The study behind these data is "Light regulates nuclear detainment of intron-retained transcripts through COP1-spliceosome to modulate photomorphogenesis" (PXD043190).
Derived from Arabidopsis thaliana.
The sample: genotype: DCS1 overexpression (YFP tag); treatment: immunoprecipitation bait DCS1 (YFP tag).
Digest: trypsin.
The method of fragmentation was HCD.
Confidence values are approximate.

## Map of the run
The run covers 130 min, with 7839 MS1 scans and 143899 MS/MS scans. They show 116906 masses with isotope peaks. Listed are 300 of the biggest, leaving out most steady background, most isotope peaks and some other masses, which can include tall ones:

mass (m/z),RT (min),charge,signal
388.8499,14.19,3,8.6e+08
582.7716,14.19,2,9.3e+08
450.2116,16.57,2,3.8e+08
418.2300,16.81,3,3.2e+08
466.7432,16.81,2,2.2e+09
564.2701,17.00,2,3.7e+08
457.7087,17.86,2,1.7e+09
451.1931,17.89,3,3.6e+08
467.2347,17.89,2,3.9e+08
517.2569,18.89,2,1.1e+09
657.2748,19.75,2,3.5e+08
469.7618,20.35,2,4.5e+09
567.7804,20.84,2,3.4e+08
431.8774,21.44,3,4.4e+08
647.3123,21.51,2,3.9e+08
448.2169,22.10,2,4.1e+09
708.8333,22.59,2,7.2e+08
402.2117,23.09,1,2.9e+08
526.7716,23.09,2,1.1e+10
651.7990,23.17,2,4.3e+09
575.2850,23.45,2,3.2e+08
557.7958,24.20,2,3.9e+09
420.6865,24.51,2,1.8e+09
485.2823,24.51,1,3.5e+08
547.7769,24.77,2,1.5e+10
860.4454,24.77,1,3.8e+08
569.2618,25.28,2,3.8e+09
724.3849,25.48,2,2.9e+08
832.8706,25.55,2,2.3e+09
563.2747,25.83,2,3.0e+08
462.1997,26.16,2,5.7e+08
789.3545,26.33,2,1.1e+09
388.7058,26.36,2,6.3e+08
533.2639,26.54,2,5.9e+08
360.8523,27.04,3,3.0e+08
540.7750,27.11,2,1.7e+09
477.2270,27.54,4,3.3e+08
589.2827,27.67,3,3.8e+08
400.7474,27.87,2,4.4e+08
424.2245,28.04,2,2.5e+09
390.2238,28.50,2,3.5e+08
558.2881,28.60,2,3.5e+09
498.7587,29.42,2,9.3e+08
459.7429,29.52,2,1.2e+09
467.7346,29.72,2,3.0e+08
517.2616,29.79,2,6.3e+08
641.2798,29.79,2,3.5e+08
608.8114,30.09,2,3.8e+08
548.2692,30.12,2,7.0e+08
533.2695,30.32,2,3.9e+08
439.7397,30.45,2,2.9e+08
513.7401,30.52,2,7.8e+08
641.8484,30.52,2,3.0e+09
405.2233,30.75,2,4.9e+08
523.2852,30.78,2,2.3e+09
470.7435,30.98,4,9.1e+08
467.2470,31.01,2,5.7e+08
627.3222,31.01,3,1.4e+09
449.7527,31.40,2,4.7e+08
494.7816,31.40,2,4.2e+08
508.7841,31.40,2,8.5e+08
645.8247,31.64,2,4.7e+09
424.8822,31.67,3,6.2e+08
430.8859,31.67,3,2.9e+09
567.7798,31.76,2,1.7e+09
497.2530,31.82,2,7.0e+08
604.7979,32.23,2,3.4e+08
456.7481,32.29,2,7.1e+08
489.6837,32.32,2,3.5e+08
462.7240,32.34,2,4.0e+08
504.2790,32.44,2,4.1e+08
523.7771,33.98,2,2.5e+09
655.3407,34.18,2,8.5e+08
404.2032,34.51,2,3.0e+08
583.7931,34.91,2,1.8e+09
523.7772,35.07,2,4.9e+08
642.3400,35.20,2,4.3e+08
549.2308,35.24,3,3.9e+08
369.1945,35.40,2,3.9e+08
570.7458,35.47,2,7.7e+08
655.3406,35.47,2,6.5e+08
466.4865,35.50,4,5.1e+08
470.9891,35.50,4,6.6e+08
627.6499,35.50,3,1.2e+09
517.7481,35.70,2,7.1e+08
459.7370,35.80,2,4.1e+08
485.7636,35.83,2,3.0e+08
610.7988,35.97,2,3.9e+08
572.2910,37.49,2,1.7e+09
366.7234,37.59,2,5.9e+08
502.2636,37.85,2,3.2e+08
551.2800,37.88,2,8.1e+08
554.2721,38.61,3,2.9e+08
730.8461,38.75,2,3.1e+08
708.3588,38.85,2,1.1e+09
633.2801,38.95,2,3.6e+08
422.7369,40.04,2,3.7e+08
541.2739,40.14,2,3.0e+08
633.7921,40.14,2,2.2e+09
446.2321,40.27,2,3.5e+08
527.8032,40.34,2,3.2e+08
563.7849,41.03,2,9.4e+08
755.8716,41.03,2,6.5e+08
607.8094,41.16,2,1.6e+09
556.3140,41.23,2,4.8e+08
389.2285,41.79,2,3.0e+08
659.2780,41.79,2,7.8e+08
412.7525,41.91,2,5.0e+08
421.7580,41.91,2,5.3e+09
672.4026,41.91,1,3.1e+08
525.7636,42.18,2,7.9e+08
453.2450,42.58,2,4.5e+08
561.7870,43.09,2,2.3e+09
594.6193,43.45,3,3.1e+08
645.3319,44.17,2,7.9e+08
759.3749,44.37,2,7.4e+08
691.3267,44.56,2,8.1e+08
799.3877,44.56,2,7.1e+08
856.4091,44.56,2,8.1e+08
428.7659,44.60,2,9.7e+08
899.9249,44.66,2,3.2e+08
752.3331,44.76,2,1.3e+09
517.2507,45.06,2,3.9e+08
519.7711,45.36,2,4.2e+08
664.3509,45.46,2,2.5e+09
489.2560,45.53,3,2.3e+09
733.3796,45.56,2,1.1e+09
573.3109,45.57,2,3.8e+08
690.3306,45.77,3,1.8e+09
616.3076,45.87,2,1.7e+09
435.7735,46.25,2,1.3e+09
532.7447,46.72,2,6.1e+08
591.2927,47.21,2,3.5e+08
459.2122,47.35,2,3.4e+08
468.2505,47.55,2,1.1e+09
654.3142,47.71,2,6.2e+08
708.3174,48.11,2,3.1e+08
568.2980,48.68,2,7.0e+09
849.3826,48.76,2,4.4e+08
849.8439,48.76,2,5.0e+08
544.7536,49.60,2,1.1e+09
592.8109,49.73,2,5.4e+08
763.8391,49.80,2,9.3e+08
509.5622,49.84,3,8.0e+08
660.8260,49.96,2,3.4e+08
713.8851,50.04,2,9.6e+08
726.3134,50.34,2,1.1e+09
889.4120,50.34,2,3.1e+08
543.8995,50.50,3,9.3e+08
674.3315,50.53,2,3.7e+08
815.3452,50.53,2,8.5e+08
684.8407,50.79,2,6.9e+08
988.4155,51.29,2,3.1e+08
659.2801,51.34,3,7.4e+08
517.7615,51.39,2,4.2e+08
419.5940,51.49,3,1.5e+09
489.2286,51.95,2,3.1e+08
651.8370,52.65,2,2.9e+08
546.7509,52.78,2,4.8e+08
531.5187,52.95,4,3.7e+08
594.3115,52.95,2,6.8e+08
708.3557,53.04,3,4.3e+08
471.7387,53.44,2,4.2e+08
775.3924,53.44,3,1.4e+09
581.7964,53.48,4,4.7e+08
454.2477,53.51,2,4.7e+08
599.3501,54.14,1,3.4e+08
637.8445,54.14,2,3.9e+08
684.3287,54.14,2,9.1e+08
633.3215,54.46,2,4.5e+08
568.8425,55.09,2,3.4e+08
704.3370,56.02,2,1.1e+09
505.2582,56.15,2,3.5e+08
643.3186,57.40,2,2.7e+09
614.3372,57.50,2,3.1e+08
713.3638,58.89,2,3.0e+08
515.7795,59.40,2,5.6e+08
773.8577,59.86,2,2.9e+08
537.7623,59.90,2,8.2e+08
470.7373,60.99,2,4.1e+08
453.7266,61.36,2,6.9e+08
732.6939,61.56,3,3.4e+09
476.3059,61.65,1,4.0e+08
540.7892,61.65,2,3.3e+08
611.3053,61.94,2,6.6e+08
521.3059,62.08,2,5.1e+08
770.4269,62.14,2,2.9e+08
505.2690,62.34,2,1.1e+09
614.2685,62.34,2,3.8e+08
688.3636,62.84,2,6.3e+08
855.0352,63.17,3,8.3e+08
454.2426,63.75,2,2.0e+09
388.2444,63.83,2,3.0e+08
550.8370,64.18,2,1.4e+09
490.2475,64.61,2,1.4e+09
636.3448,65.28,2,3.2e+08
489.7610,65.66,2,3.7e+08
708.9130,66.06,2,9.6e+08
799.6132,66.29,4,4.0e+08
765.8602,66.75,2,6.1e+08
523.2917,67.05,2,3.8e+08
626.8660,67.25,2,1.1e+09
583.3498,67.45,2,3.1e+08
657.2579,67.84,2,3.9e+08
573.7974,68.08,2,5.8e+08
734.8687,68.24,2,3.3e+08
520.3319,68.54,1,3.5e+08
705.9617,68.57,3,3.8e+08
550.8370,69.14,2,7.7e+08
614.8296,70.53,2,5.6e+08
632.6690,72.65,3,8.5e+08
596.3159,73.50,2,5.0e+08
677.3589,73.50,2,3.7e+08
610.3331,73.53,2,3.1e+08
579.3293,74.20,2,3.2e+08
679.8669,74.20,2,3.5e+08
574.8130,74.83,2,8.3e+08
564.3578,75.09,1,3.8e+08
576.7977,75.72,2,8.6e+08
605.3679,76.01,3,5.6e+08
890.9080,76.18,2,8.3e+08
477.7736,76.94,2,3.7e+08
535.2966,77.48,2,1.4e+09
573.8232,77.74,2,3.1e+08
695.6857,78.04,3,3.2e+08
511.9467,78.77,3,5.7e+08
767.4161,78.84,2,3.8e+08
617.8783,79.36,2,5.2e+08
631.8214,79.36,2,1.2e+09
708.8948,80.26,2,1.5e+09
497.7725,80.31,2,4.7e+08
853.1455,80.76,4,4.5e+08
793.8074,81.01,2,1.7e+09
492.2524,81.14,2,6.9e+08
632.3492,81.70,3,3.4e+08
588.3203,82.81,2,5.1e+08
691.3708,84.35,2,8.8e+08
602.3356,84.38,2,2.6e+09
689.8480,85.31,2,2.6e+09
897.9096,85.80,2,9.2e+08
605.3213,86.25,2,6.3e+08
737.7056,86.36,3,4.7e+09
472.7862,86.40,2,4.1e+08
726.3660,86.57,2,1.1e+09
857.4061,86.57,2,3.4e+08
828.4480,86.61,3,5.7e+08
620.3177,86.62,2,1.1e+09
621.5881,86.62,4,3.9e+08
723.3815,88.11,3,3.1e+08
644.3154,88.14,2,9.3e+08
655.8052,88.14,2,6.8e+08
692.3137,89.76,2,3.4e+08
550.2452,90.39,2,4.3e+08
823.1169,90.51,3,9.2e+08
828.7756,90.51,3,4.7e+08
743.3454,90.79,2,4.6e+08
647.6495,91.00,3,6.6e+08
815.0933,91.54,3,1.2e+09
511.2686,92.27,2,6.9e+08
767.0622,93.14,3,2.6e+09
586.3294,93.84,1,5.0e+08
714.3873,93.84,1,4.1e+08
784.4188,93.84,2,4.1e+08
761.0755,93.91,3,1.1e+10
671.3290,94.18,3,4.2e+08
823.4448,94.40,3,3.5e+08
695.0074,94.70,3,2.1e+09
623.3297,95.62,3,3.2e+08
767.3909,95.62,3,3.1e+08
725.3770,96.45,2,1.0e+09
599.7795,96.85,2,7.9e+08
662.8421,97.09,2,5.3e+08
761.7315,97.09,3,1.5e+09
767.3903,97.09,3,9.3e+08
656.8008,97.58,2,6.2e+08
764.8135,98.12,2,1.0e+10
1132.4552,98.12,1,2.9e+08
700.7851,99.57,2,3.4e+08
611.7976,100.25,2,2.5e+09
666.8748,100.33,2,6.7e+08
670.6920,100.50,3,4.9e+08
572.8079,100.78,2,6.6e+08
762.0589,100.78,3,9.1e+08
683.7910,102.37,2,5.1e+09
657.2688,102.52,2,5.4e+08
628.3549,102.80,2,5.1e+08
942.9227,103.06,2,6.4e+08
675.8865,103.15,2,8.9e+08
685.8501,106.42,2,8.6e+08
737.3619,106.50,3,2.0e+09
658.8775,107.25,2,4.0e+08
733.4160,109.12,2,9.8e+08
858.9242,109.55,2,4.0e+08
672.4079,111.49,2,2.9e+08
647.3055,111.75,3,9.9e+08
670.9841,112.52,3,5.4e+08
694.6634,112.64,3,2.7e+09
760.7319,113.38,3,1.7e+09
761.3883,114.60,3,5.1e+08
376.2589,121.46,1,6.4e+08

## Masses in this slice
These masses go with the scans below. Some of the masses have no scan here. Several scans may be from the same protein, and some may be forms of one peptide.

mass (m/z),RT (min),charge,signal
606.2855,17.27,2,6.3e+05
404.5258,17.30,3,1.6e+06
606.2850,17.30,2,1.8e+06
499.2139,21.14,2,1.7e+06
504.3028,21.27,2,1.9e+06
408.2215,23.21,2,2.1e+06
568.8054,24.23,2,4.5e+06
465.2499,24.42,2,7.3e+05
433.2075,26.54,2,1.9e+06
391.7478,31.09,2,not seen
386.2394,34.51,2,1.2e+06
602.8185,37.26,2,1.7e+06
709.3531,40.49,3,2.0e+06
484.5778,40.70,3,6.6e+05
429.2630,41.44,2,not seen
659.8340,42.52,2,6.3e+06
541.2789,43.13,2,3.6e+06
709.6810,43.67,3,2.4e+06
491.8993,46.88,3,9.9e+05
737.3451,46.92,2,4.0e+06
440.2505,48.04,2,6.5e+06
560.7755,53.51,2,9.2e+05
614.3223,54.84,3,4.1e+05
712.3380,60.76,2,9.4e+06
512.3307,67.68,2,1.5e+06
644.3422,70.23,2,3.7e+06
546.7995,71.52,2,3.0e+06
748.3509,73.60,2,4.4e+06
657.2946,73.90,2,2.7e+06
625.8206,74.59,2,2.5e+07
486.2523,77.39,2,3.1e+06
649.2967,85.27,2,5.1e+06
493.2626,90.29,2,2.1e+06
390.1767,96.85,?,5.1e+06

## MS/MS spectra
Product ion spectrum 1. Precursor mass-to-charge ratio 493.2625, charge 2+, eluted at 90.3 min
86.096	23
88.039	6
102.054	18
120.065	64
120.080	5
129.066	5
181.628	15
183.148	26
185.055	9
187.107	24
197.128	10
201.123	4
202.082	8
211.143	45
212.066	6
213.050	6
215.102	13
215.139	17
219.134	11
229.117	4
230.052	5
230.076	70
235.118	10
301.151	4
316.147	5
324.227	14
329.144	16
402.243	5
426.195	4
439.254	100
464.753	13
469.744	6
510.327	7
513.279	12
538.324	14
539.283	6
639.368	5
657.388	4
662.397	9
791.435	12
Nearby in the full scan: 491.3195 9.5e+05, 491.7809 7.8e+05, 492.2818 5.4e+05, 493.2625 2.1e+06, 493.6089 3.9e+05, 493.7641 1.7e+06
Possible sequences:
  DNVPLIDVT - confident
Peak annotations:
m/z 86.096: imm L/I
m/z 88.039: a1
m/z 102.054: y1-H2O
m/z 120.065: y1
m/z 183.148: internal-PL-CO
m/z 187.107: internal-DV-CO
m/z 197.128: internal-VP
m/z 201.123: y2-H2O
m/z 202.082: a2
m/z 211.143: internal-PL
m/z 212.066: b2-H2O
m/z 213.050: b2-NH3
m/z 215.102: internal-DV
m/z 219.134: y2
m/z 229.117: internal-ID
m/z 230.076: b2
m/z 301.151: a3
m/z 316.147: y3-H2O
m/z 324.227: internal-PLI
m/z 329.144: b3
m/z 426.195: b4
m/z 439.254: internal-PLID
m/z 538.324: internal-PLIDV
m/z 539.283: b5
m/z 639.368: y6-H2O
m/z 657.388: y6

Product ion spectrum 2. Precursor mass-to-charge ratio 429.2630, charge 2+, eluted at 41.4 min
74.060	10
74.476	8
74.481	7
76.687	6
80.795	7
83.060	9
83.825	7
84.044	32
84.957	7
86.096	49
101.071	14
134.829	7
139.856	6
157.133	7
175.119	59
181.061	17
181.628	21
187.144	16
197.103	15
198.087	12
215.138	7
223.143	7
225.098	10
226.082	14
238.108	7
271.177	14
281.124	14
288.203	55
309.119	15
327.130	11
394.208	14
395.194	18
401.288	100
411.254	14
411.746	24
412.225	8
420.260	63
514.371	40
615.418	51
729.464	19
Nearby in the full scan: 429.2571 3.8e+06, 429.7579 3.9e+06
Possible sequences:
  QNTLLLR - confident
Peak annotations:
m/z 74.060: imm T
m/z 84.044: imm Q-NH3
m/z 86.096: imm L/I
m/z 101.071: a1
m/z 175.119: y1
m/z 187.144: internal-TL-CO
m/z 215.138: internal-TL
m/z 225.098: b2-H2O
m/z 226.082: b2-NH3
m/z 271.177: y2-NH3
m/z 288.203: y2
m/z 327.130: b3-NH3
m/z 401.288: y3
m/z 420.260: precursor-H2O++
m/z 514.371: y4
m/z 615.418: y5
m/z 729.464: y6

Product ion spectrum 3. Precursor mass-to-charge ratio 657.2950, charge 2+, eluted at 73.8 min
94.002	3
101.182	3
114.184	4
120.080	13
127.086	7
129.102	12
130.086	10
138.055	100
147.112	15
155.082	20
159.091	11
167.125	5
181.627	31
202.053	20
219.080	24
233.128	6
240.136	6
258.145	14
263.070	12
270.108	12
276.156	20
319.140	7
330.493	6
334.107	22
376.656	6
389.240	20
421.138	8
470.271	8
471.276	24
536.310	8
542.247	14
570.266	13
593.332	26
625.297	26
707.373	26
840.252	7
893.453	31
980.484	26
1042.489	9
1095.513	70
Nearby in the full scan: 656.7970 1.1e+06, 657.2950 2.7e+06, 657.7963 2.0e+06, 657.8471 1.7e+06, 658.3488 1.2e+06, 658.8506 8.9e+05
Possible sequences:
  AM(+15.99)DSWNGFLEK - confident
Peak annotations:
m/z 120.080: imm F
m/z 129.102: y1-H2O
m/z 130.086: y1-NH3
m/z 147.112: y1
m/z 155.082: b2-CH4SO
m/z 159.091: imm W
m/z 219.080: b2
m/z 258.145: y2-H2O
m/z 263.070: internal-M(+15.99)D
m/z 270.108: b3-CH4SO
m/z 276.156: y2
m/z 319.140: internal-NGF
m/z 334.107: b3
m/z 389.240: y3
m/z 421.138: b4
m/z 536.310: y4
m/z 593.332: y5
m/z 625.297: precursor-CH4SO++
m/z 707.373: y6
m/z 893.453: y7
m/z 980.484: y8
m/z 1095.513: y9

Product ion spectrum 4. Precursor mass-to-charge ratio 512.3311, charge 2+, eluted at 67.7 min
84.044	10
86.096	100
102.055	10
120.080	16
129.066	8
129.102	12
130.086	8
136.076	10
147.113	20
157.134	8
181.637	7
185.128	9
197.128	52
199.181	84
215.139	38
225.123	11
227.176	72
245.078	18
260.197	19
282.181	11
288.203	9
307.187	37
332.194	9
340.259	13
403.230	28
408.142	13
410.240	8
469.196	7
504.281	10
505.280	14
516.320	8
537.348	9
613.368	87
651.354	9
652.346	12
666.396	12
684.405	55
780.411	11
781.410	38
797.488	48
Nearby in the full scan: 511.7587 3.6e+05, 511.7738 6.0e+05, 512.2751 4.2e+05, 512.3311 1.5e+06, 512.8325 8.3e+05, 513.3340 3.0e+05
Possible sequences:
  LLIAPIAQGK - confident
Peak annotations:
m/z 84.044: imm Q-NH3
m/z 86.096: imm L/I
m/z 129.102: y1-H2O
m/z 130.086: y1-NH3
m/z 147.113: y1
m/z 157.134: internal-IA-CO
m/z 185.128: internal-IA
m/z 199.181: a2
m/z 227.176: b2
m/z 282.181: internal-IAP
m/z 307.187: y6++
m/z 332.194: y3
m/z 340.259: b3
m/z 403.230: y4
m/z 410.240: internal-PIAQ
m/z 516.320: y5
m/z 613.368: y6
m/z 684.405: y7
m/z 797.488: y8

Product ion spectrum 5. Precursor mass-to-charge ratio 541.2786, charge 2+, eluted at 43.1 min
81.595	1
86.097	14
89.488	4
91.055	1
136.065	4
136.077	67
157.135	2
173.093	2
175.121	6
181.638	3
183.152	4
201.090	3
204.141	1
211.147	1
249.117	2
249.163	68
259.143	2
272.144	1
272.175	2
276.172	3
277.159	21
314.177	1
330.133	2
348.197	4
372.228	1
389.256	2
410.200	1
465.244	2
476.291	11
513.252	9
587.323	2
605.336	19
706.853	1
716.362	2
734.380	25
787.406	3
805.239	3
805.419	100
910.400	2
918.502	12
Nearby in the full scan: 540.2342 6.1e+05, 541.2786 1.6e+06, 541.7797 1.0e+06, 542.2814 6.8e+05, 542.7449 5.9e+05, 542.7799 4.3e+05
Possible sequences:
  YLAEESLTR - confident
Peak annotations:
m/z 86.097: imm L/I
m/z 136.077: imm Y
m/z 175.121: y1
m/z 201.090: internal-AE
m/z 249.163: a2
m/z 259.143: y2-NH3
m/z 276.172: y2
m/z 277.159: b2
m/z 314.177: internal-LAE
m/z 330.133: internal-AEE
m/z 348.197: b3
m/z 372.228: y3-NH3
m/z 389.256: y3
m/z 476.291: y4
m/z 587.323: y5-H2O
m/z 605.336: y5
m/z 716.362: y6-H2O
m/z 734.380: y6
m/z 787.406: y7-H2O
m/z 805.419: y7
m/z 918.502: y8

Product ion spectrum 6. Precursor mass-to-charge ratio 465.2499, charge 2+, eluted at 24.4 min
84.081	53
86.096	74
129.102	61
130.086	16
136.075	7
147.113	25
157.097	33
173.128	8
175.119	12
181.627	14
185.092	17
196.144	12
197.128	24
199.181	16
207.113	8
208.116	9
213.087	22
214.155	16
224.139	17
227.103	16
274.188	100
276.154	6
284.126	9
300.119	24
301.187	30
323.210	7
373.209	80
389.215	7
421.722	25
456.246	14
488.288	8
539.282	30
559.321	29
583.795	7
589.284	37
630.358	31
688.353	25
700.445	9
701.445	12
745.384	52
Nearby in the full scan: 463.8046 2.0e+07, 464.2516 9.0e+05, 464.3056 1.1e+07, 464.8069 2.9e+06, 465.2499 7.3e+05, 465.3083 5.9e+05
Possible sequences:
  QLVTDPEK - probable
Peak annotations:
m/z 84.081: imm K-NH3
m/z 86.096: imm L/I
m/z 129.102: y1-H2O
m/z 130.086: y1-NH3
m/z 147.113: y1
m/z 214.155: a2
m/z 224.139: b2-H2O
m/z 276.154: y2
m/z 323.210: b3-H2O
m/z 373.209: y3
m/z 456.246: precursor-H2O++
m/z 539.282: b5-H2O
m/z 589.284: y5
m/z 688.353: y6

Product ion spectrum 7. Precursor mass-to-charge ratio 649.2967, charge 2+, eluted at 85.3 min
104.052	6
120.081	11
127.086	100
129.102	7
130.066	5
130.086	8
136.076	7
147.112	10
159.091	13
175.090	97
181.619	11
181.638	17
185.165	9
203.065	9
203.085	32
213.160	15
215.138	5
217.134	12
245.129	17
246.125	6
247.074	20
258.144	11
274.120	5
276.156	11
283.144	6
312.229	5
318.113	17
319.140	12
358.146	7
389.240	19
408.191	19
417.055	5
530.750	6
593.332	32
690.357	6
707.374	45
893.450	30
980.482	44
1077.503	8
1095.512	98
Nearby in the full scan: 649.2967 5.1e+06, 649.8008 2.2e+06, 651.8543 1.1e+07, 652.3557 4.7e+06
Compared with scan 3, the neutral mass is about 16.00 Da lighter. Shared peaks include that scan's y1, y2, y3, y5, y6, y7, y8 and y9. Shifted by that mass: that scan's b2 to 203.085, b3 to 318.113.
Possible sequences:
  AMDSWNGFLEK - confident
Peak annotations:
m/z 104.052: imm M
m/z 120.081: imm F
m/z 129.102: y1-H2O
m/z 130.086: y1-NH3
m/z 147.112: y1
m/z 159.091: imm W
m/z 175.090: a2
m/z 203.065: internal-DS
m/z 203.085: b2
m/z 246.125: internal-SW-CO
m/z 247.074: internal-MD
m/z 258.144: y2-H2O
m/z 274.120: internal-SW
m/z 276.156: y2
m/z 318.113: b3
m/z 319.140: internal-NGF
m/z 389.240: y3
m/z 593.332: y5
m/z 690.357: y6-NH3
m/z 707.374: y6
m/z 893.450: y7
m/z 980.482: y8
m/z 1077.503: y9-H2O
m/z 1095.512: y9

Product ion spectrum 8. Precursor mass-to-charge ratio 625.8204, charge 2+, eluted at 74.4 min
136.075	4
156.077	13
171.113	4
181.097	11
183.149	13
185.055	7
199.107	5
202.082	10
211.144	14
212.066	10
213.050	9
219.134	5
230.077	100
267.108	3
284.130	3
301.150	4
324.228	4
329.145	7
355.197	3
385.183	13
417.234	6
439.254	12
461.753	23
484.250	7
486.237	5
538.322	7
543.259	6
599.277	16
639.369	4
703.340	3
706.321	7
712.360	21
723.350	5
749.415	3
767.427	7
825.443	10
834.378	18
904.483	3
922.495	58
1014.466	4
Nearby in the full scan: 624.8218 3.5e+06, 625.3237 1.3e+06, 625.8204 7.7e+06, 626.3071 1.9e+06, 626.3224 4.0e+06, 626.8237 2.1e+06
Relative to scan 1, this peptide measures about 265.12 Da heavier. Recurring here: that scan's b2 and b3. Moved by the same mass: that scan's y1 to 385.183 (y3 here), y2 to 484.250 (y4 here), y6 to 922.495 (y8 here).
Possible sequences:
  DNVPLIDVTQH - confident
Peak annotations:
m/z 156.077: y1
m/z 183.149: internal-PL-CO
m/z 202.082: a2
m/z 211.144: internal-PL
m/z 212.066: b2-H2O
m/z 213.050: b2-NH3
m/z 230.077: b2
m/z 267.108: y2-NH3
m/z 301.150: a3
m/z 324.228: internal-PLI
m/z 329.145: b3
m/z 385.183: y3
m/z 439.254: internal-PLID
m/z 461.753: y8++
m/z 484.250: y4
m/z 538.322: internal-PLIDV
m/z 599.277: y5
m/z 639.369: internal-PLIDVT
m/z 712.360: y6
m/z 825.443: y7
m/z 904.483: y8-H2O
m/z 922.495: y8

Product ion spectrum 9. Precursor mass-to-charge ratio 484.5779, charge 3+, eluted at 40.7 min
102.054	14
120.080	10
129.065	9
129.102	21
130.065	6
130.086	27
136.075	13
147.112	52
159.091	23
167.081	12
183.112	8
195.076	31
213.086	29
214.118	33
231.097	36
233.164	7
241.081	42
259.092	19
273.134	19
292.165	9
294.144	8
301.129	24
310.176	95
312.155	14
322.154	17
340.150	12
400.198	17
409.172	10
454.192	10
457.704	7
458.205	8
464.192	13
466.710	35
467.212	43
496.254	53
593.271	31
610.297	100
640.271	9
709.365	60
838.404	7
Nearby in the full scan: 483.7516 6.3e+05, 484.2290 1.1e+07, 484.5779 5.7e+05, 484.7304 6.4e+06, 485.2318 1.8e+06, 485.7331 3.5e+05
Possible sequences: unknown

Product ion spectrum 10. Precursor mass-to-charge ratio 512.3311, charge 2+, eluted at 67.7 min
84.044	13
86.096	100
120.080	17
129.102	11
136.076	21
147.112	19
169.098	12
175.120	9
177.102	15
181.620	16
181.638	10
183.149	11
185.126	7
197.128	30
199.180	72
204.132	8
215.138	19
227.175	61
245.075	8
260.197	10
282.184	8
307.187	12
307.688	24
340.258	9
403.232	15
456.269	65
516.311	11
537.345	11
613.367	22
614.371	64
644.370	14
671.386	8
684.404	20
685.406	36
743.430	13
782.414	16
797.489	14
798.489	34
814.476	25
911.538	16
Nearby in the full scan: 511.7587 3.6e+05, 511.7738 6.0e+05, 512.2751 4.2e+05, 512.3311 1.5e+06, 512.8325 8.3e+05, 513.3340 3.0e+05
The same precursor as scan 4 and at about the same time. Shared peaks include scan 4's b3, y1, y4, y5, y6, y6++, y7 and y8.
Possible sequences:
  LLIAPIAQGK - confident
Peak annotations:
m/z 84.044: imm Q-NH3
m/z 86.096: imm L/I
m/z 129.102: y1-H2O
m/z 147.112: y1
m/z 199.180: a2
m/z 204.132: y2
m/z 227.175: b2
m/z 307.187: y6++
m/z 340.258: b3
m/z 403.232: y4
m/z 516.311: y5
m/z 613.367: y6
m/z 684.404: y7
m/z 797.489: y8

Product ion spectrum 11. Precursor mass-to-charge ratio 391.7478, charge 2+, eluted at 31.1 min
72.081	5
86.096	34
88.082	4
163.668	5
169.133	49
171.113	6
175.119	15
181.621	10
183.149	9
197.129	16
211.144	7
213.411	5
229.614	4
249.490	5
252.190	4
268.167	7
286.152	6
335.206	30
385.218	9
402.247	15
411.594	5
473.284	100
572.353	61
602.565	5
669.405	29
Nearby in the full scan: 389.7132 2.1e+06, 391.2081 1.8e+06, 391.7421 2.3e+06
Possible sequences:
  LPVAVQR - confident
Peak annotations:
m/z 72.081: imm V
m/z 86.096: imm L/I
m/z 169.133: internal-PV-CO
m/z 171.113: internal-VA
m/z 175.119: y1
m/z 183.149: a2
m/z 197.129: internal-PV
m/z 211.144: b2
m/z 268.167: internal-PVA
m/z 286.152: y2-NH3
m/z 335.206: y6++
m/z 385.218: y3-NH3
m/z 402.247: y3
m/z 473.284: y4
m/z 572.353: y5
m/z 669.405: y6

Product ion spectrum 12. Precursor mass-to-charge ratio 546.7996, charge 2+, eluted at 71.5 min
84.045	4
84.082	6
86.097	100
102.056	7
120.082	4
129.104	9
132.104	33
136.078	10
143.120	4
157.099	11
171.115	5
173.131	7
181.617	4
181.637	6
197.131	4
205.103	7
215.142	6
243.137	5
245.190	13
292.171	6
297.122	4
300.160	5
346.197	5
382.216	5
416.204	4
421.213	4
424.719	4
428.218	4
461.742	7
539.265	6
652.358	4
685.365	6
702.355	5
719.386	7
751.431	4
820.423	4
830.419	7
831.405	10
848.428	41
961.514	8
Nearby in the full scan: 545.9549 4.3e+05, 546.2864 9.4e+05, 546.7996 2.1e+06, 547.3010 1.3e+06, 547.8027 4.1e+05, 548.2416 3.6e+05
Possible sequences:
  YKEQGLEIL - confident
Peak annotations:
m/z 84.045: imm E-H2O
m/z 84.082: imm K-NH3
m/z 86.097: imm L/I
m/z 102.056: imm E
m/z 132.104: y1
m/z 136.078: imm Y
m/z 143.120: internal-GL-CO
m/z 171.115: internal-GL
m/z 215.142: internal-LE-CO
m/z 243.137: internal-LE
m/z 245.190: y2
m/z 292.171: b2
m/z 300.160: internal-GLE
m/z 416.204: b7-NH3++
m/z 421.213: b3
m/z 424.719: b7++
m/z 428.218: internal-EQGL
m/z 702.355: b6-NH3
m/z 719.386: b6
m/z 830.419: b7-H2O
m/z 831.405: b7-NH3
m/z 848.428: b7
m/z 961.514: b8

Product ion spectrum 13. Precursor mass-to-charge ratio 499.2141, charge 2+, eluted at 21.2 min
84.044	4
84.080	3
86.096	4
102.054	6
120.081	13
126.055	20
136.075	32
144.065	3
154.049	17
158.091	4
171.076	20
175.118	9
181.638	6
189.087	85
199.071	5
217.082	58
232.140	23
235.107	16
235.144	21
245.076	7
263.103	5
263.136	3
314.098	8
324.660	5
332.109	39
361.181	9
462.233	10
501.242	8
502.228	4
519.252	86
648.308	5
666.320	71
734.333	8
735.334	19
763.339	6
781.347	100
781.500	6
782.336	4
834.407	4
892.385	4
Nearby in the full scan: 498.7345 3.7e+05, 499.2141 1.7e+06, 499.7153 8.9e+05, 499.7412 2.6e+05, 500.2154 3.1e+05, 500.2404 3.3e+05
Possible sequences:
  SEDFGTEGR - confident
Peak annotations:
m/z 84.044: imm E-H2O
m/z 102.054: imm E
m/z 120.081: imm F
m/z 158.091: y1-NH3
m/z 175.118: y1
m/z 189.087: a2
m/z 199.071: b2-H2O
m/z 217.082: b2
m/z 232.140: y2
m/z 235.107: internal-DF-CO
m/z 245.076: internal-ED
m/z 263.103: internal-DF
m/z 314.098: b3-H2O
m/z 324.660: y6-H2O++
m/z 332.109: b3
m/z 361.181: y3
m/z 462.233: y4
m/z 501.242: y5-H2O
m/z 502.228: y5-NH3
m/z 519.252: y5
m/z 648.308: y6-H2O
m/z 666.320: y6
m/z 763.339: y7-H2O
m/z 781.347: y7
m/z 892.385: y8-H2O

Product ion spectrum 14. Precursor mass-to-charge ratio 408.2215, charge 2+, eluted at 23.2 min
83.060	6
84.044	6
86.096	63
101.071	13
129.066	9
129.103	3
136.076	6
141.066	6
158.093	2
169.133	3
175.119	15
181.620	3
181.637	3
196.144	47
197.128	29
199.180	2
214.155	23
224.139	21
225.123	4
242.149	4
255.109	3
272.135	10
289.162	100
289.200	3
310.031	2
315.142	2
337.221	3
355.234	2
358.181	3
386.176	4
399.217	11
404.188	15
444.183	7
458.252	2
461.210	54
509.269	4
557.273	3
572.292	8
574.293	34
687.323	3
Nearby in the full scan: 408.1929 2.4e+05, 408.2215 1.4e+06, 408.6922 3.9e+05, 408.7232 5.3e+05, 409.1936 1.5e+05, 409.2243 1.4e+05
Possible sequences:
  QLLGNDR - probable
  QLLGDNR - unlikely
Peak annotations, assuming the first:
m/z 84.044: imm Q-NH3
m/z 86.096: imm L/I
m/z 101.071: a1
m/z 158.093: y1-NH3
m/z 175.119: y1
m/z 214.155: a2
m/z 224.139: b2-H2O
m/z 225.123: b2-NH3
m/z 242.149: b2
m/z 272.135: y2-H2O
m/z 337.221: b3-H2O
m/z 355.234: b3
m/z 386.176: y3-H2O
m/z 399.217: precursor-H2O++
m/z 404.188: y3
m/z 444.183: y4-NH3
m/z 461.210: y4
m/z 509.269: b5-NH3
m/z 557.273: y5-NH3
m/z 574.293: y5

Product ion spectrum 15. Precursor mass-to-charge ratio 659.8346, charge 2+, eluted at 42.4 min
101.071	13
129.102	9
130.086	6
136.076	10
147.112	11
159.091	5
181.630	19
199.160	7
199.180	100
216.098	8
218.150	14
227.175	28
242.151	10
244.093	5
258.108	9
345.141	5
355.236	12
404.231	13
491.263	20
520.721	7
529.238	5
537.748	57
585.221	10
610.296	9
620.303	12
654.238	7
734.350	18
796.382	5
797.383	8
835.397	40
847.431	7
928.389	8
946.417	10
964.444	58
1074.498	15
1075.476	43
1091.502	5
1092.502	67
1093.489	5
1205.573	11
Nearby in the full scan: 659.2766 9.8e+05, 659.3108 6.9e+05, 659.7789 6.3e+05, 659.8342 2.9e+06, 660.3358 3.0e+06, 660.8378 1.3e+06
Possible sequences:
  IIQETNESWAK - confident
Peak annotations:
m/z 101.071: imm Q
m/z 129.102: y1-H2O
m/z 130.086: y1-NH3
m/z 147.112: y1
m/z 159.091: imm W
m/z 199.180: a2
m/z 216.098: internal-TN
m/z 218.150: y2
m/z 227.175: b2
m/z 242.151: internal-IQ
m/z 244.093: internal-NE
m/z 258.108: internal-QE
m/z 345.141: internal-ETN
m/z 355.236: b3
m/z 404.231: y3
m/z 491.263: y4
m/z 537.748: y9-H2O++
m/z 620.303: y5
m/z 734.350: y6
m/z 835.397: y7
m/z 946.417: y8-H2O
m/z 964.444: y8
m/z 1074.498: y9-H2O
m/z 1075.476: y9-NH3
m/z 1092.502: y9
m/z 1205.573: y10

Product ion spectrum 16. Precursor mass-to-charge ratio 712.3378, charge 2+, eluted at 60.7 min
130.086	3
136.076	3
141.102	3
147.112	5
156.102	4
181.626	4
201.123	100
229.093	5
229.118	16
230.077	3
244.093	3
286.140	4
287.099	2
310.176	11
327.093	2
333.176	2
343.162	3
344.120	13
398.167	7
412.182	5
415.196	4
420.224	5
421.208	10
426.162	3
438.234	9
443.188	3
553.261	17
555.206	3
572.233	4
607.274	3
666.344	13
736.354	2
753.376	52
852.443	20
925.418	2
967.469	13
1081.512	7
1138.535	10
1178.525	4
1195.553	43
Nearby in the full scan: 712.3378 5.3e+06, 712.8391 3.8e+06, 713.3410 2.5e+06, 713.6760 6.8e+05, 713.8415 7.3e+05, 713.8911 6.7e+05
Possible sequences:
  DIGGNDVSLDQYK - confident
Peak annotations:
m/z 130.086: y1-NH3
m/z 136.076: imm Y
m/z 147.112: y1
m/z 201.123: a2
m/z 229.093: internal-GGN
m/z 229.118: b2
m/z 230.077: internal-ND
m/z 244.093: internal-DQ
m/z 286.140: b3
m/z 287.099: internal-GND
m/z 310.176: y2
m/z 343.162: b4
m/z 344.120: internal-GGND
m/z 420.224: y3-H2O
m/z 421.208: y3-NH3
m/z 438.234: y3
m/z 553.261: y4
m/z 555.206: b6-NH3
m/z 572.233: b6
m/z 666.344: y5
m/z 736.354: y6-NH3
m/z 753.376: y6
m/z 852.443: y7
m/z 967.469: y8
m/z 1081.512: y9
m/z 1138.535: y10
m/z 1178.525: y11-NH3
m/z 1195.553: y11

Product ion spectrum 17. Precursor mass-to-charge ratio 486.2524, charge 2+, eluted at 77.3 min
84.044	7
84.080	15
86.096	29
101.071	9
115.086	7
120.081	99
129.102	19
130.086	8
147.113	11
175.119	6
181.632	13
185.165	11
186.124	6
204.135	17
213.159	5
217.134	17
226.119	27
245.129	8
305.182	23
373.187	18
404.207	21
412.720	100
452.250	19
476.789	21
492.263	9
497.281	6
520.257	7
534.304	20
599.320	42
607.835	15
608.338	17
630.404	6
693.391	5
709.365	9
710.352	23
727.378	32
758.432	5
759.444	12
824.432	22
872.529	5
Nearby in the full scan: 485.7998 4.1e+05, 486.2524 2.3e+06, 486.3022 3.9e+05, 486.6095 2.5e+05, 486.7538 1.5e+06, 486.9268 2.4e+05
Possible sequences:
  FPQFFTGK - confident
Peak annotations:
m/z 84.044: imm Q-NH3
m/z 84.080: imm K-NH3
m/z 101.071: imm Q
m/z 120.081: imm F
m/z 129.102: y1-H2O
m/z 130.086: y1-NH3
m/z 147.113: y1
m/z 186.124: y2-H2O
m/z 204.135: y2
m/z 217.134: a2
m/z 226.119: internal-PQ
m/z 245.129: b2
m/z 305.182: y3
m/z 373.187: b3
m/z 404.207: y7-NH3++
m/z 412.720: y7++
m/z 452.250: y4
m/z 492.263: a4
m/z 520.257: b4
m/z 599.320: y5
m/z 709.365: y6-H2O
m/z 710.352: y6-NH3
m/z 727.378: y6
m/z 824.432: y7

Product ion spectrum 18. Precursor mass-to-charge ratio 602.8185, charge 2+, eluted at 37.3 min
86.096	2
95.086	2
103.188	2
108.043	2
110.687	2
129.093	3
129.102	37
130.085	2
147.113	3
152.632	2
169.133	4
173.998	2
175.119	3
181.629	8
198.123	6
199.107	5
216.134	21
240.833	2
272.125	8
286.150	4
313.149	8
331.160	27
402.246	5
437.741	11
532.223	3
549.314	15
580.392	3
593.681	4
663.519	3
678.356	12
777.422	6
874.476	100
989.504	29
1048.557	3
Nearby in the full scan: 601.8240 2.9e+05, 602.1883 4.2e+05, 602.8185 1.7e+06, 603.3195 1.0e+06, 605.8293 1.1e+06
Possible sequences:
  SKDPVEFVQR - confident
Peak annotations:
m/z 175.119: y1
m/z 198.123: b2-H2O
m/z 199.107: b2-NH3
m/z 216.134: b2
m/z 286.150: y2-NH3
m/z 313.149: b3-H2O
m/z 331.160: b3
m/z 402.246: y3
m/z 437.741: y7++
m/z 549.314: y4
m/z 678.356: y5
m/z 777.422: y6
m/z 874.476: y7
m/z 989.504: y8

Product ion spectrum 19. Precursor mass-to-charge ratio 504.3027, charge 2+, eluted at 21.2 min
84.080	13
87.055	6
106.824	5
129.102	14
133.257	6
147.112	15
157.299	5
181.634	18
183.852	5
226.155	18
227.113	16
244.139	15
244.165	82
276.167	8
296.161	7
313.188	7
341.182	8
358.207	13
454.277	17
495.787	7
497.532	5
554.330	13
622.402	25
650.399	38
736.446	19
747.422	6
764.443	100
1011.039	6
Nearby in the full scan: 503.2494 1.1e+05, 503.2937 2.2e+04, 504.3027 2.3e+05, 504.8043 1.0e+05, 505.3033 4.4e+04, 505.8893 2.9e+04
Possible sequences:
  SRPLPVNPK - confident
Peak annotations:
m/z 84.080: imm K-NH3
m/z 87.055: imm N
m/z 129.102: y1-H2O
m/z 147.112: y1
m/z 226.155: y2-H2O
m/z 227.113: b2-NH3
m/z 244.139: b2
m/z 244.165: y2
m/z 276.167: b5++
m/z 341.182: y3-NH3
m/z 358.207: y3
m/z 454.277: b4
m/z 495.787: precursor-NH3++
m/z 554.330: y5
m/z 622.402: a6
m/z 650.399: b6
m/z 736.446: a7
m/z 747.422: b7-NH3
m/z 764.443: b7

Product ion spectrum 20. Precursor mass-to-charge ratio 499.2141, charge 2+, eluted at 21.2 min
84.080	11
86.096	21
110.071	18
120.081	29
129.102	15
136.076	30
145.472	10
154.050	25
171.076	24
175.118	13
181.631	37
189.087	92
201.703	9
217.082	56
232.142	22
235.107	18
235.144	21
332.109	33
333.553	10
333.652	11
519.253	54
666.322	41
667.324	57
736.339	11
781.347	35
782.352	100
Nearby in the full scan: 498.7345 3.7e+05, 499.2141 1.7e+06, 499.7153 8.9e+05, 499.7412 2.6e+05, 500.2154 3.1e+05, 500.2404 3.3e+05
The same precursor as scan 13 and at about the same time. Recurring here: scan 13's b2, b3, y1, y2, y5, y6 and y7.
Possible sequences:
  SEDFGTEGR - confident
Peak annotations:
m/z 120.081: imm F
m/z 175.118: y1
m/z 189.087: a2
m/z 217.082: b2
m/z 232.142: y2
m/z 332.109: b3
m/z 519.253: y5
m/z 666.322: y6
m/z 781.347: y7

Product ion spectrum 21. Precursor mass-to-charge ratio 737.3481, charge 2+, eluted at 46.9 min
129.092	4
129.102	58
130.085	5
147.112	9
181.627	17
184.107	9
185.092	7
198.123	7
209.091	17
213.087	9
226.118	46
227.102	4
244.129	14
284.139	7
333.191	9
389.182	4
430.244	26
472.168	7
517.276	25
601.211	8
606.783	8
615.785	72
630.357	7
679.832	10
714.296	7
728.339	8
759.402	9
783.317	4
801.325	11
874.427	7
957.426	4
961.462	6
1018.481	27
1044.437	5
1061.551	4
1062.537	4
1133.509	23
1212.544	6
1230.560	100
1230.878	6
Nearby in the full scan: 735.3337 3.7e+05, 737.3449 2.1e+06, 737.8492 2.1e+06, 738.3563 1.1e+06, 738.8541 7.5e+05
Possible sequences:
  DKPDGSDEISPWK - confident
Peak annotations:
m/z 129.102: y1-H2O
m/z 130.085: y1-NH3
m/z 147.112: y1
m/z 185.092: internal-SP
m/z 213.087: internal-PD
m/z 226.118: b2-H2O
m/z 227.102: b2-NH3
m/z 244.129: b2
m/z 284.139: internal-PW
m/z 333.191: y2
m/z 430.244: y3
m/z 472.168: internal-PDGSD
m/z 517.276: y4
m/z 601.211: internal-PDGSDE
m/z 606.783: y11-H2O++
m/z 615.785: y11++
m/z 630.357: y5
m/z 679.832: y12++
m/z 728.339: precursor-H2O++
m/z 759.402: y6
m/z 874.427: y7
m/z 961.462: y8
m/z 1018.481: y9
m/z 1044.437: b10
m/z 1133.509: y10
m/z 1212.544: y11-H2O
m/z 1230.560: y11

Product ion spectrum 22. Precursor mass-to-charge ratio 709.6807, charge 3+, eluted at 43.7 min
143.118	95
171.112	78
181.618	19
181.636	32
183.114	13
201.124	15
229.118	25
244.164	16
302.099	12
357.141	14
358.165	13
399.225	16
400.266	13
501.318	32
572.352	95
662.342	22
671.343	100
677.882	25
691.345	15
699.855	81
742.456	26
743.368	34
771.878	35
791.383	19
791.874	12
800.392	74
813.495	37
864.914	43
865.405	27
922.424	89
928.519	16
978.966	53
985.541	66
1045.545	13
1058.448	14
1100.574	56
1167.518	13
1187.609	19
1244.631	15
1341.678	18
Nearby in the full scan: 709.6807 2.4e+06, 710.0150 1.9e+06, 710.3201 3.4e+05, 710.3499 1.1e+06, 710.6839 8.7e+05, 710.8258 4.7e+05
Possible sequences:
  AVLDEGGSGPGSN(+0.98)GDAAVATRPK - confident
Peak annotations:
m/z 143.118: a2
m/z 171.112: b2
m/z 201.124: internal-LD-CO
m/z 229.118: internal-LD
m/z 244.164: y2
m/z 302.099: internal-DEG
m/z 357.141: internal-PGSN(+0.98)
m/z 399.225: b4
m/z 400.266: y3
m/z 501.318: y4
m/z 572.352: y5
m/z 662.342: y14-H2O++
m/z 671.343: y14++
m/z 691.345: y15-NH3++
m/z 699.855: y15++
m/z 742.456: y7
m/z 743.368: y16++
m/z 771.878: y17++
m/z 791.383: y18-H2O++
m/z 791.874: y18-NH3++
m/z 800.392: y18++
m/z 813.495: y8
m/z 864.914: y19++
m/z 865.405: b10-H2O
m/z 922.424: y20++
m/z 928.519: y9
m/z 978.966: y21++
m/z 985.541: y10
m/z 1100.574: y11
m/z 1187.609: y12
m/z 1244.631: y13
m/z 1341.678: y14

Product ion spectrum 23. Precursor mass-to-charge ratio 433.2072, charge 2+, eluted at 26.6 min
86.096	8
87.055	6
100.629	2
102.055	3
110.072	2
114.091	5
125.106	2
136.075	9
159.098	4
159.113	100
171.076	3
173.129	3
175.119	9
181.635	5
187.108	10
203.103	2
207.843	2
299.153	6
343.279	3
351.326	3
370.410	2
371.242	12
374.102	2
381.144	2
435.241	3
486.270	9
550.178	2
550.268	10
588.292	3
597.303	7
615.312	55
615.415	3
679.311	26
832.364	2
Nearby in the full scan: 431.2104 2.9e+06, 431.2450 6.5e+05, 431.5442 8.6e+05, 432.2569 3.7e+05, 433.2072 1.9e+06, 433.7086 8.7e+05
Possible sequences:
  SVEDM(+15.99)LR - probable
Peak annotations:
m/z 86.096: imm L/I
m/z 102.055: imm E
m/z 159.113: a2
m/z 175.119: y1
m/z 187.108: b2
m/z 371.242: y3-CH4SO
m/z 435.241: y3
m/z 486.270: y4-CH4SO
m/z 550.268: y4
m/z 615.312: y5-CH4SO
m/z 679.311: y5

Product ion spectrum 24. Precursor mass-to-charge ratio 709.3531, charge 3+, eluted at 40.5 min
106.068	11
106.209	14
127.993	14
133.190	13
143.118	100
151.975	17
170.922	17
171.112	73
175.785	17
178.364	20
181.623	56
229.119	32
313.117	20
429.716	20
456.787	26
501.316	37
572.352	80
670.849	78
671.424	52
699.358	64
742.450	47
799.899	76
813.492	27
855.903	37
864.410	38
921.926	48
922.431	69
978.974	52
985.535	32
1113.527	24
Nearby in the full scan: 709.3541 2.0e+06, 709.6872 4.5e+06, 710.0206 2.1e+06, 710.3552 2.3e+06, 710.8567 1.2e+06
Compared with scan 22, this peptide measures about 0.98 Da lighter. Recurring here: scan 22's b2, y4, y5, y7, y8 and y10. Shifted by that mass, divided by the ion's charge: that scan's y14++ to 670.849, y15++ to 699.358, y18++ to 799.899, y19++ to 864.410, y20++ to 921.926.
Possible sequences:
  AVLDEGGSGPGSNGDAAVATRPK - confident
Peak annotations:
m/z 143.118: a2
m/z 171.112: b2
m/z 229.119: internal-LD
m/z 501.316: y4
m/z 572.352: y5
m/z 670.849: y14++
m/z 671.424: y6
m/z 699.358: y15++
m/z 742.450: y7
m/z 799.899: y18++
m/z 813.492: y8
m/z 855.903: y19-NH3++
m/z 864.410: y19++
m/z 921.926: y20++
m/z 922.431: b11-H2O
m/z 985.535: y10

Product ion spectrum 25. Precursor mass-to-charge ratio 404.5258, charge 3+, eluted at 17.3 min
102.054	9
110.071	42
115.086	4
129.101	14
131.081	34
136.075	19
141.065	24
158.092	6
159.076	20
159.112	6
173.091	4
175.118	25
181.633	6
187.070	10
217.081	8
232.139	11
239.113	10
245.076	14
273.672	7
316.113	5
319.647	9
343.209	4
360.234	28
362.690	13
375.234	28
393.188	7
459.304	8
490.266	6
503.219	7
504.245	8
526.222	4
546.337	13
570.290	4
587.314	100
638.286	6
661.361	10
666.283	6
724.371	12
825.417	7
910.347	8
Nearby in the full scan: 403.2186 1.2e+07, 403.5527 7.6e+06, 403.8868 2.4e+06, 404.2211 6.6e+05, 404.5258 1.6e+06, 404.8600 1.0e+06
Possible sequences:
  ADEATHPDSIR - confident
Peak annotations:
m/z 102.054: imm E
m/z 110.071: imm H
m/z 158.092: y1-NH3
m/z 159.076: a2
m/z 173.091: internal-AT
m/z 175.118: y1
m/z 187.070: b2
m/z 217.081: internal-DE-CO
m/z 239.113: internal-TH
m/z 245.076: internal-DE
m/z 316.113: b3
m/z 362.690: y6++
m/z 375.234: y3
m/z 490.266: y4
m/z 504.245: y9-H2O++
m/z 570.290: y5-NH3
m/z 587.314: y5
m/z 724.371: y6
m/z 825.417: y7

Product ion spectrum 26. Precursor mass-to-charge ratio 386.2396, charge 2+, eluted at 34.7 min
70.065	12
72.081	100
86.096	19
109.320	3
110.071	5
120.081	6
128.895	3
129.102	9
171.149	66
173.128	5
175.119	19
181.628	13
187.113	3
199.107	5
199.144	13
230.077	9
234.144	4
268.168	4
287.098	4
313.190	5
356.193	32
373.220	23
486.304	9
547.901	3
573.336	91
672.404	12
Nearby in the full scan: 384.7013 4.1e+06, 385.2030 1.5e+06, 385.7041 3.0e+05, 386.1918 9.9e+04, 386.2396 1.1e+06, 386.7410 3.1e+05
Possible sequences:
  VVSLPTR - confident
Peak annotations:
m/z 70.065: imm P
m/z 72.081: imm V
m/z 86.096: imm L/I
m/z 171.149: a2
m/z 175.119: y1
m/z 199.107: internal-PT
m/z 199.144: b2
m/z 268.168: b3-H2O
m/z 356.193: y3-NH3
m/z 373.220: y3
m/z 486.304: y4
m/z 573.336: y5
m/z 672.404: y6

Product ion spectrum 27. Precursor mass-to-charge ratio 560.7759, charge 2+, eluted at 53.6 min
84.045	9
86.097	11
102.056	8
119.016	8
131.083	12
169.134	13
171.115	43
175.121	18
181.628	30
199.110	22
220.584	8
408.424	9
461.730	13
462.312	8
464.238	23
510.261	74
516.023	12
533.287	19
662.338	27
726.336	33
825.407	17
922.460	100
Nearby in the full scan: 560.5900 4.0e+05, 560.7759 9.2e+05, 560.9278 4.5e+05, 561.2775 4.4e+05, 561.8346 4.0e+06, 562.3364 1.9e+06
Possible sequences:
  TPPVFDGTMR - confident
Peak annotations:
m/z 171.115: a2
m/z 175.121: y1
m/z 199.110: b2
m/z 461.730: y8++
m/z 464.238: y4
m/z 510.261: y9++
m/z 726.336: y6
m/z 825.407: y7
m/z 922.460: y8

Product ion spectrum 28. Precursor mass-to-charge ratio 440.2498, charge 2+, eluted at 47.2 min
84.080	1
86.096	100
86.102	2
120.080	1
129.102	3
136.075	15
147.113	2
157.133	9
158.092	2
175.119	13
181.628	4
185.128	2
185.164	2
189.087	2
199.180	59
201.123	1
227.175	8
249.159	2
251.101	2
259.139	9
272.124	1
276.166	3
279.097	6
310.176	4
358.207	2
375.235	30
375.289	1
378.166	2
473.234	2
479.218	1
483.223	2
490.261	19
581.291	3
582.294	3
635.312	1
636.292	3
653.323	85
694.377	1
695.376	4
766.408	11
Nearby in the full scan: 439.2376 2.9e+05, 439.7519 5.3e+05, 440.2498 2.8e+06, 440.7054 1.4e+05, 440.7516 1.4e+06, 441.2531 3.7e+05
Possible sequences: unassigned

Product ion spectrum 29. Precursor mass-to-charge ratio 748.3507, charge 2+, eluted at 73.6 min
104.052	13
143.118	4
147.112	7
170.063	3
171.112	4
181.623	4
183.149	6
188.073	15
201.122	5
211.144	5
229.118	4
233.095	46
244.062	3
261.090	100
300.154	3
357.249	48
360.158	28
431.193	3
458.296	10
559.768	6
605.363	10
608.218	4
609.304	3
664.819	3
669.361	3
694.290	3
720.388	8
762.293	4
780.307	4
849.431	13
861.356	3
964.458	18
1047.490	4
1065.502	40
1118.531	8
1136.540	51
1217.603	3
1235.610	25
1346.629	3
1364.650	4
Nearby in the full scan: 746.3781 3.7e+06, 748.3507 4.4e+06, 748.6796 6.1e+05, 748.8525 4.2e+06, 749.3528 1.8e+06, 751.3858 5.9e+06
Possible sequences:
  MEVATDEDFTPIK - confident
Peak annotations:
m/z 104.052: imm M
m/z 143.118: internal-VA-CO
m/z 147.112: y1
m/z 171.112: internal-VA
m/z 183.149: internal-PI-CO
m/z 201.122: internal-EV-CO
m/z 211.144: internal-PI
m/z 229.118: internal-EV
m/z 233.095: a2
m/z 261.090: b2
m/z 300.154: internal-EVA
m/z 357.249: y3
m/z 360.158: b3
m/z 431.193: b4
m/z 458.296: y4
m/z 559.768: y10-H2O++
m/z 605.363: y5
m/z 609.304: y11-H2O++
m/z 720.388: y6
m/z 849.431: y7
m/z 964.458: y8
m/z 1047.490: y9-H2O
m/z 1065.502: y9
m/z 1118.531: y10-H2O
m/z 1136.540: y10
m/z 1217.603: y11-H2O
m/z 1235.610: y11
m/z 1346.629: y12-H2O
m/z 1364.650: y12

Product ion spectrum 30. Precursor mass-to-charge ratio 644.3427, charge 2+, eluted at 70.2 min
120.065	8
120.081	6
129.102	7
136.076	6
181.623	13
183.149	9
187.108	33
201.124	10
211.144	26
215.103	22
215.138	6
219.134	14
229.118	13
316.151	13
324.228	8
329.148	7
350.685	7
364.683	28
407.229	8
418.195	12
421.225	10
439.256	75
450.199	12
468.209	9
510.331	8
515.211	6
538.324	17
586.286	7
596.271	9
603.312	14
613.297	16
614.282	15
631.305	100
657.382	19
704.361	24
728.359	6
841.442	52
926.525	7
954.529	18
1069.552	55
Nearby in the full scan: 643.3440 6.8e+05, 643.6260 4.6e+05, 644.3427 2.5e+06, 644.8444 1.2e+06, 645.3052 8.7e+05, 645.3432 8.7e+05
Compared with scan 1, this peptide measures about 302.16 Da heavier. Shared peaks include that scan's y1, y2 and y6. Moved by the same mass: that scan's b3 to 631.305 (b6 here), b4 to 728.359 (b7 here), b5 to 841.442 (b8 here).
Possible sequences:
  SSKDNVPLIDVT - confident
Peak annotations:
m/z 120.065: y1
m/z 183.149: internal-PL-CO
m/z 187.108: internal-DV-CO
m/z 201.124: y2-H2O
m/z 211.144: internal-PL
m/z 215.103: internal-DV
m/z 219.134: y2
m/z 229.118: internal-ID
m/z 316.151: y3-H2O
m/z 324.228: internal-PLI
m/z 329.148: internal-DNV
m/z 364.683: b7++
m/z 418.195: b4
m/z 421.225: b8++
m/z 439.256: internal-PLID
m/z 515.211: b5-NH3
m/z 538.324: internal-PLIDV
m/z 603.312: a6
m/z 613.297: b6-H2O
m/z 614.282: b6-NH3
m/z 631.305: b6
m/z 657.382: y6
m/z 728.359: b7
m/z 841.442: b8
m/z 926.525: a9
m/z 954.529: b9
m/z 1069.552: b10

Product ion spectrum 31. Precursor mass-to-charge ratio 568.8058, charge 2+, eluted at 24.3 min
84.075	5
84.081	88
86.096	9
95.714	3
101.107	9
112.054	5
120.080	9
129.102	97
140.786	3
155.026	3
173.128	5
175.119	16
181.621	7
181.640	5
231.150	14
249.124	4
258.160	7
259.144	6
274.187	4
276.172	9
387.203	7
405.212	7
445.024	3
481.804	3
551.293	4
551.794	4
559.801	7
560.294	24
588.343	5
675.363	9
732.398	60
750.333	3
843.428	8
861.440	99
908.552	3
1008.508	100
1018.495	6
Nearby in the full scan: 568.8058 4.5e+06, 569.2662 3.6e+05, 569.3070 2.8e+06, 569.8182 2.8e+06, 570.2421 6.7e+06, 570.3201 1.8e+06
Possible sequences:
  KFEGSSNLVR - confident
Peak annotations:
m/z 84.081: imm K-NH3
m/z 86.096: imm L/I
m/z 101.107: a1
m/z 120.080: imm F
m/z 175.119: y1
m/z 258.160: b2-H2O
m/z 259.144: b2-NH3
m/z 274.187: y2
m/z 276.172: b2
m/z 387.203: b3-H2O
m/z 405.212: b3
m/z 559.801: precursor-H2O++
m/z 560.294: precursor-NH3++
m/z 588.343: y5
m/z 732.398: y7
m/z 750.333: b7
m/z 843.428: y8-H2O
m/z 861.440: y8
m/z 1008.508: y9

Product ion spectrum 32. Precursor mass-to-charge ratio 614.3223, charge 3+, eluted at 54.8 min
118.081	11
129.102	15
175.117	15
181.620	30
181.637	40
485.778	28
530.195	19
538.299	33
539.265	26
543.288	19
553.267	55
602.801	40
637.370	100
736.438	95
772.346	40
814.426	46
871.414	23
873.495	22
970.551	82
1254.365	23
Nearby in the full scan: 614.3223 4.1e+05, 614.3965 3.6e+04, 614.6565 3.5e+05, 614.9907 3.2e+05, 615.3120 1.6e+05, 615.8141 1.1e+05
Possible sequences:
  GGVGDEKEVPHVVYISR - confident
Peak annotations:
m/z 175.117: y1
m/z 485.778: y8++
m/z 538.299: y4
m/z 543.288: y14+++
m/z 553.267: b11++
m/z 602.801: b12++
m/z 637.370: y5
m/z 736.438: y6
m/z 772.346: b8
m/z 814.426: y14++
m/z 871.414: b9
m/z 873.495: y7
m/z 970.551: y8

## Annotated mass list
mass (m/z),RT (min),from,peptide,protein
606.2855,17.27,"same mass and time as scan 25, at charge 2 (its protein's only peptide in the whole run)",ADEATHPDSIR,TIP3-1 (or a close relative) (rests on one peptide)
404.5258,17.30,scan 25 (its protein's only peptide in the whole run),ADEATHPDSIR,TIP3-1 (or a close relative) (rests on one peptide)
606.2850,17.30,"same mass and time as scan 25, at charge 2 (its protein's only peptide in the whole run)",ADEATHPDSIR,TIP3-1 (or a close relative) (rests on one peptide)
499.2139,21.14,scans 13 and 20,SEDFGTEGR,G6PD1 (or a close relative)
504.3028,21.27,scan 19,SRPLPVNPK,EXL3
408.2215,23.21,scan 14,QLLGNDR,CID7
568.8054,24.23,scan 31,KFEGSSNLVR,EXL3
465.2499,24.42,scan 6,QLVTDPEK,CUL3A (or a close relative)
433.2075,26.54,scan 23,SVEDM(+15.99)LR,Nucleusenvelope protein (Q8VYY8)
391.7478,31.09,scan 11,LPVAVQR,CID7
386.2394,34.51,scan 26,VVSLPTR,ARID3
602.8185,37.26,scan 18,SKDPVEFVQR,CUL3A (or a close relative)
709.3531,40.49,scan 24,AVLDEGGSGPGSNGDAAVATRPK,SKD1
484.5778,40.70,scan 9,not assigned,-
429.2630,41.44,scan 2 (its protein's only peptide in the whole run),QNTLLLR,PGM48 (rests on one peptide)
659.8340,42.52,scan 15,IIQETNESWAK,PPA6
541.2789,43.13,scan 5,YLAEESLTR,CSLB4
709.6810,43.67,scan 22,AVLDEGGSGPGSN(+0.98)GDAAVATRPK,SKD1
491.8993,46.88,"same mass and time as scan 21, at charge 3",DKPDGSDEISPWK,Nucleusenvelope protein (Q8VYY8)
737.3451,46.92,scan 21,DKPDGSDEISPWK,Nucleusenvelope protein (Q8VYY8)
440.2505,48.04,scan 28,not assigned,-
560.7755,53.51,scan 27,TPPVFDGTMR,ARID3
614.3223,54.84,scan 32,GGVGDEKEVPHVVYISR,CSLB4
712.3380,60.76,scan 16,DIGGNDVSLDQYK,GPX2
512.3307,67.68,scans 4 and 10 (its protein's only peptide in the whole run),LLIAPIAQGK,hypothetical protein (A0A654FL43) (rests on one peptide)
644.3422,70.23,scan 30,SSKDNVPLIDVT,RPL27AB
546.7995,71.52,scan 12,YKEQGLEIL,GPX2
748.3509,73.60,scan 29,MEVATDEDFTPIK,PPA6
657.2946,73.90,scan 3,AM(+15.99)DSWNGFLEK,Nucleusenvelope protein (Q8VYY8)
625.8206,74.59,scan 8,DNVPLIDVTQH,RPL27AB (or a close relative)
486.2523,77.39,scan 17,FPQFFTGK,SKD1
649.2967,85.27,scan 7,AMDSWNGFLEK,Nucleusenvelope protein (Q8VYY8)
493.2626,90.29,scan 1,DNVPLIDVT,RPL27AB (or a close relative)
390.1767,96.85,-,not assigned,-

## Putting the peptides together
- Scans 1, 8 and 30: 3 peptides of Large ribosomal subunit protein uL15y (RPL27AB, Q9LR33). These scans cover residues 90-103 of its 146 residues. 2 of the peptides could also come from a close relative.
- Scans 3, 7, 21 and 23: 3 peptides of Nucleusenvelope protein (At2g43630, Q8VYY8). These scans cover residues 83-95, 105-111 and 209-219 of its 274 residues.
- Scans 5 and 32: 2 peptides of Cellulose synthase-like protein B4 (CSLB4, O80891). These scans cover residues 243-259 and 392-400 of its 755 residues.
- Scans 6 and 18: 2 peptides of Cullin-3A (CUL3A, Q9ZVH4). These scans cover residues 318-335 of its 732 residues. Each could also come from a close relative.
- Scans 11 and 14: 2 peptides of Polyadenylate-binding protein-interacting protein 7 (CID7, O64843). These scans cover residues 185-191 and 538-544 of its 567 residues.
- Scans 12 and 16: 2 peptides of Probable glutathione peroxidase 2 (GPX2, O04922). These scans cover residues 16-28 and 58-66 of its 169 residues.
- Scans 15 and 29: 2 peptides of Soluble inorganic pyrophosphatase 6, chloroplastic (PPA6, Q9LXC9). These scans cover residues 119-131 and 276-286 of its 300 residues.
- Scans 17, 22 and 24: 2 peptides of Protein SUPPRESSOR OF K(+) TRANSPORT GROWTH DEFECT 1 (SKD1, Q9ZNT0). These scans cover residues 71-93 and 154-161 of its 435 residues.
- Scans 19 and 31: 2 peptides of Protein EXORDIUM-like 3 (EXL3, Q9FHM9). These scans cover residues 45-54 and 158-166 of its 337 residues.
- Scans 26 and 27: 2 peptides of AT-rich interactive domain-containing protein 3 (ARID3, Q940Y3). These scans cover residues 466-475 and 754-760 of its 786 residues.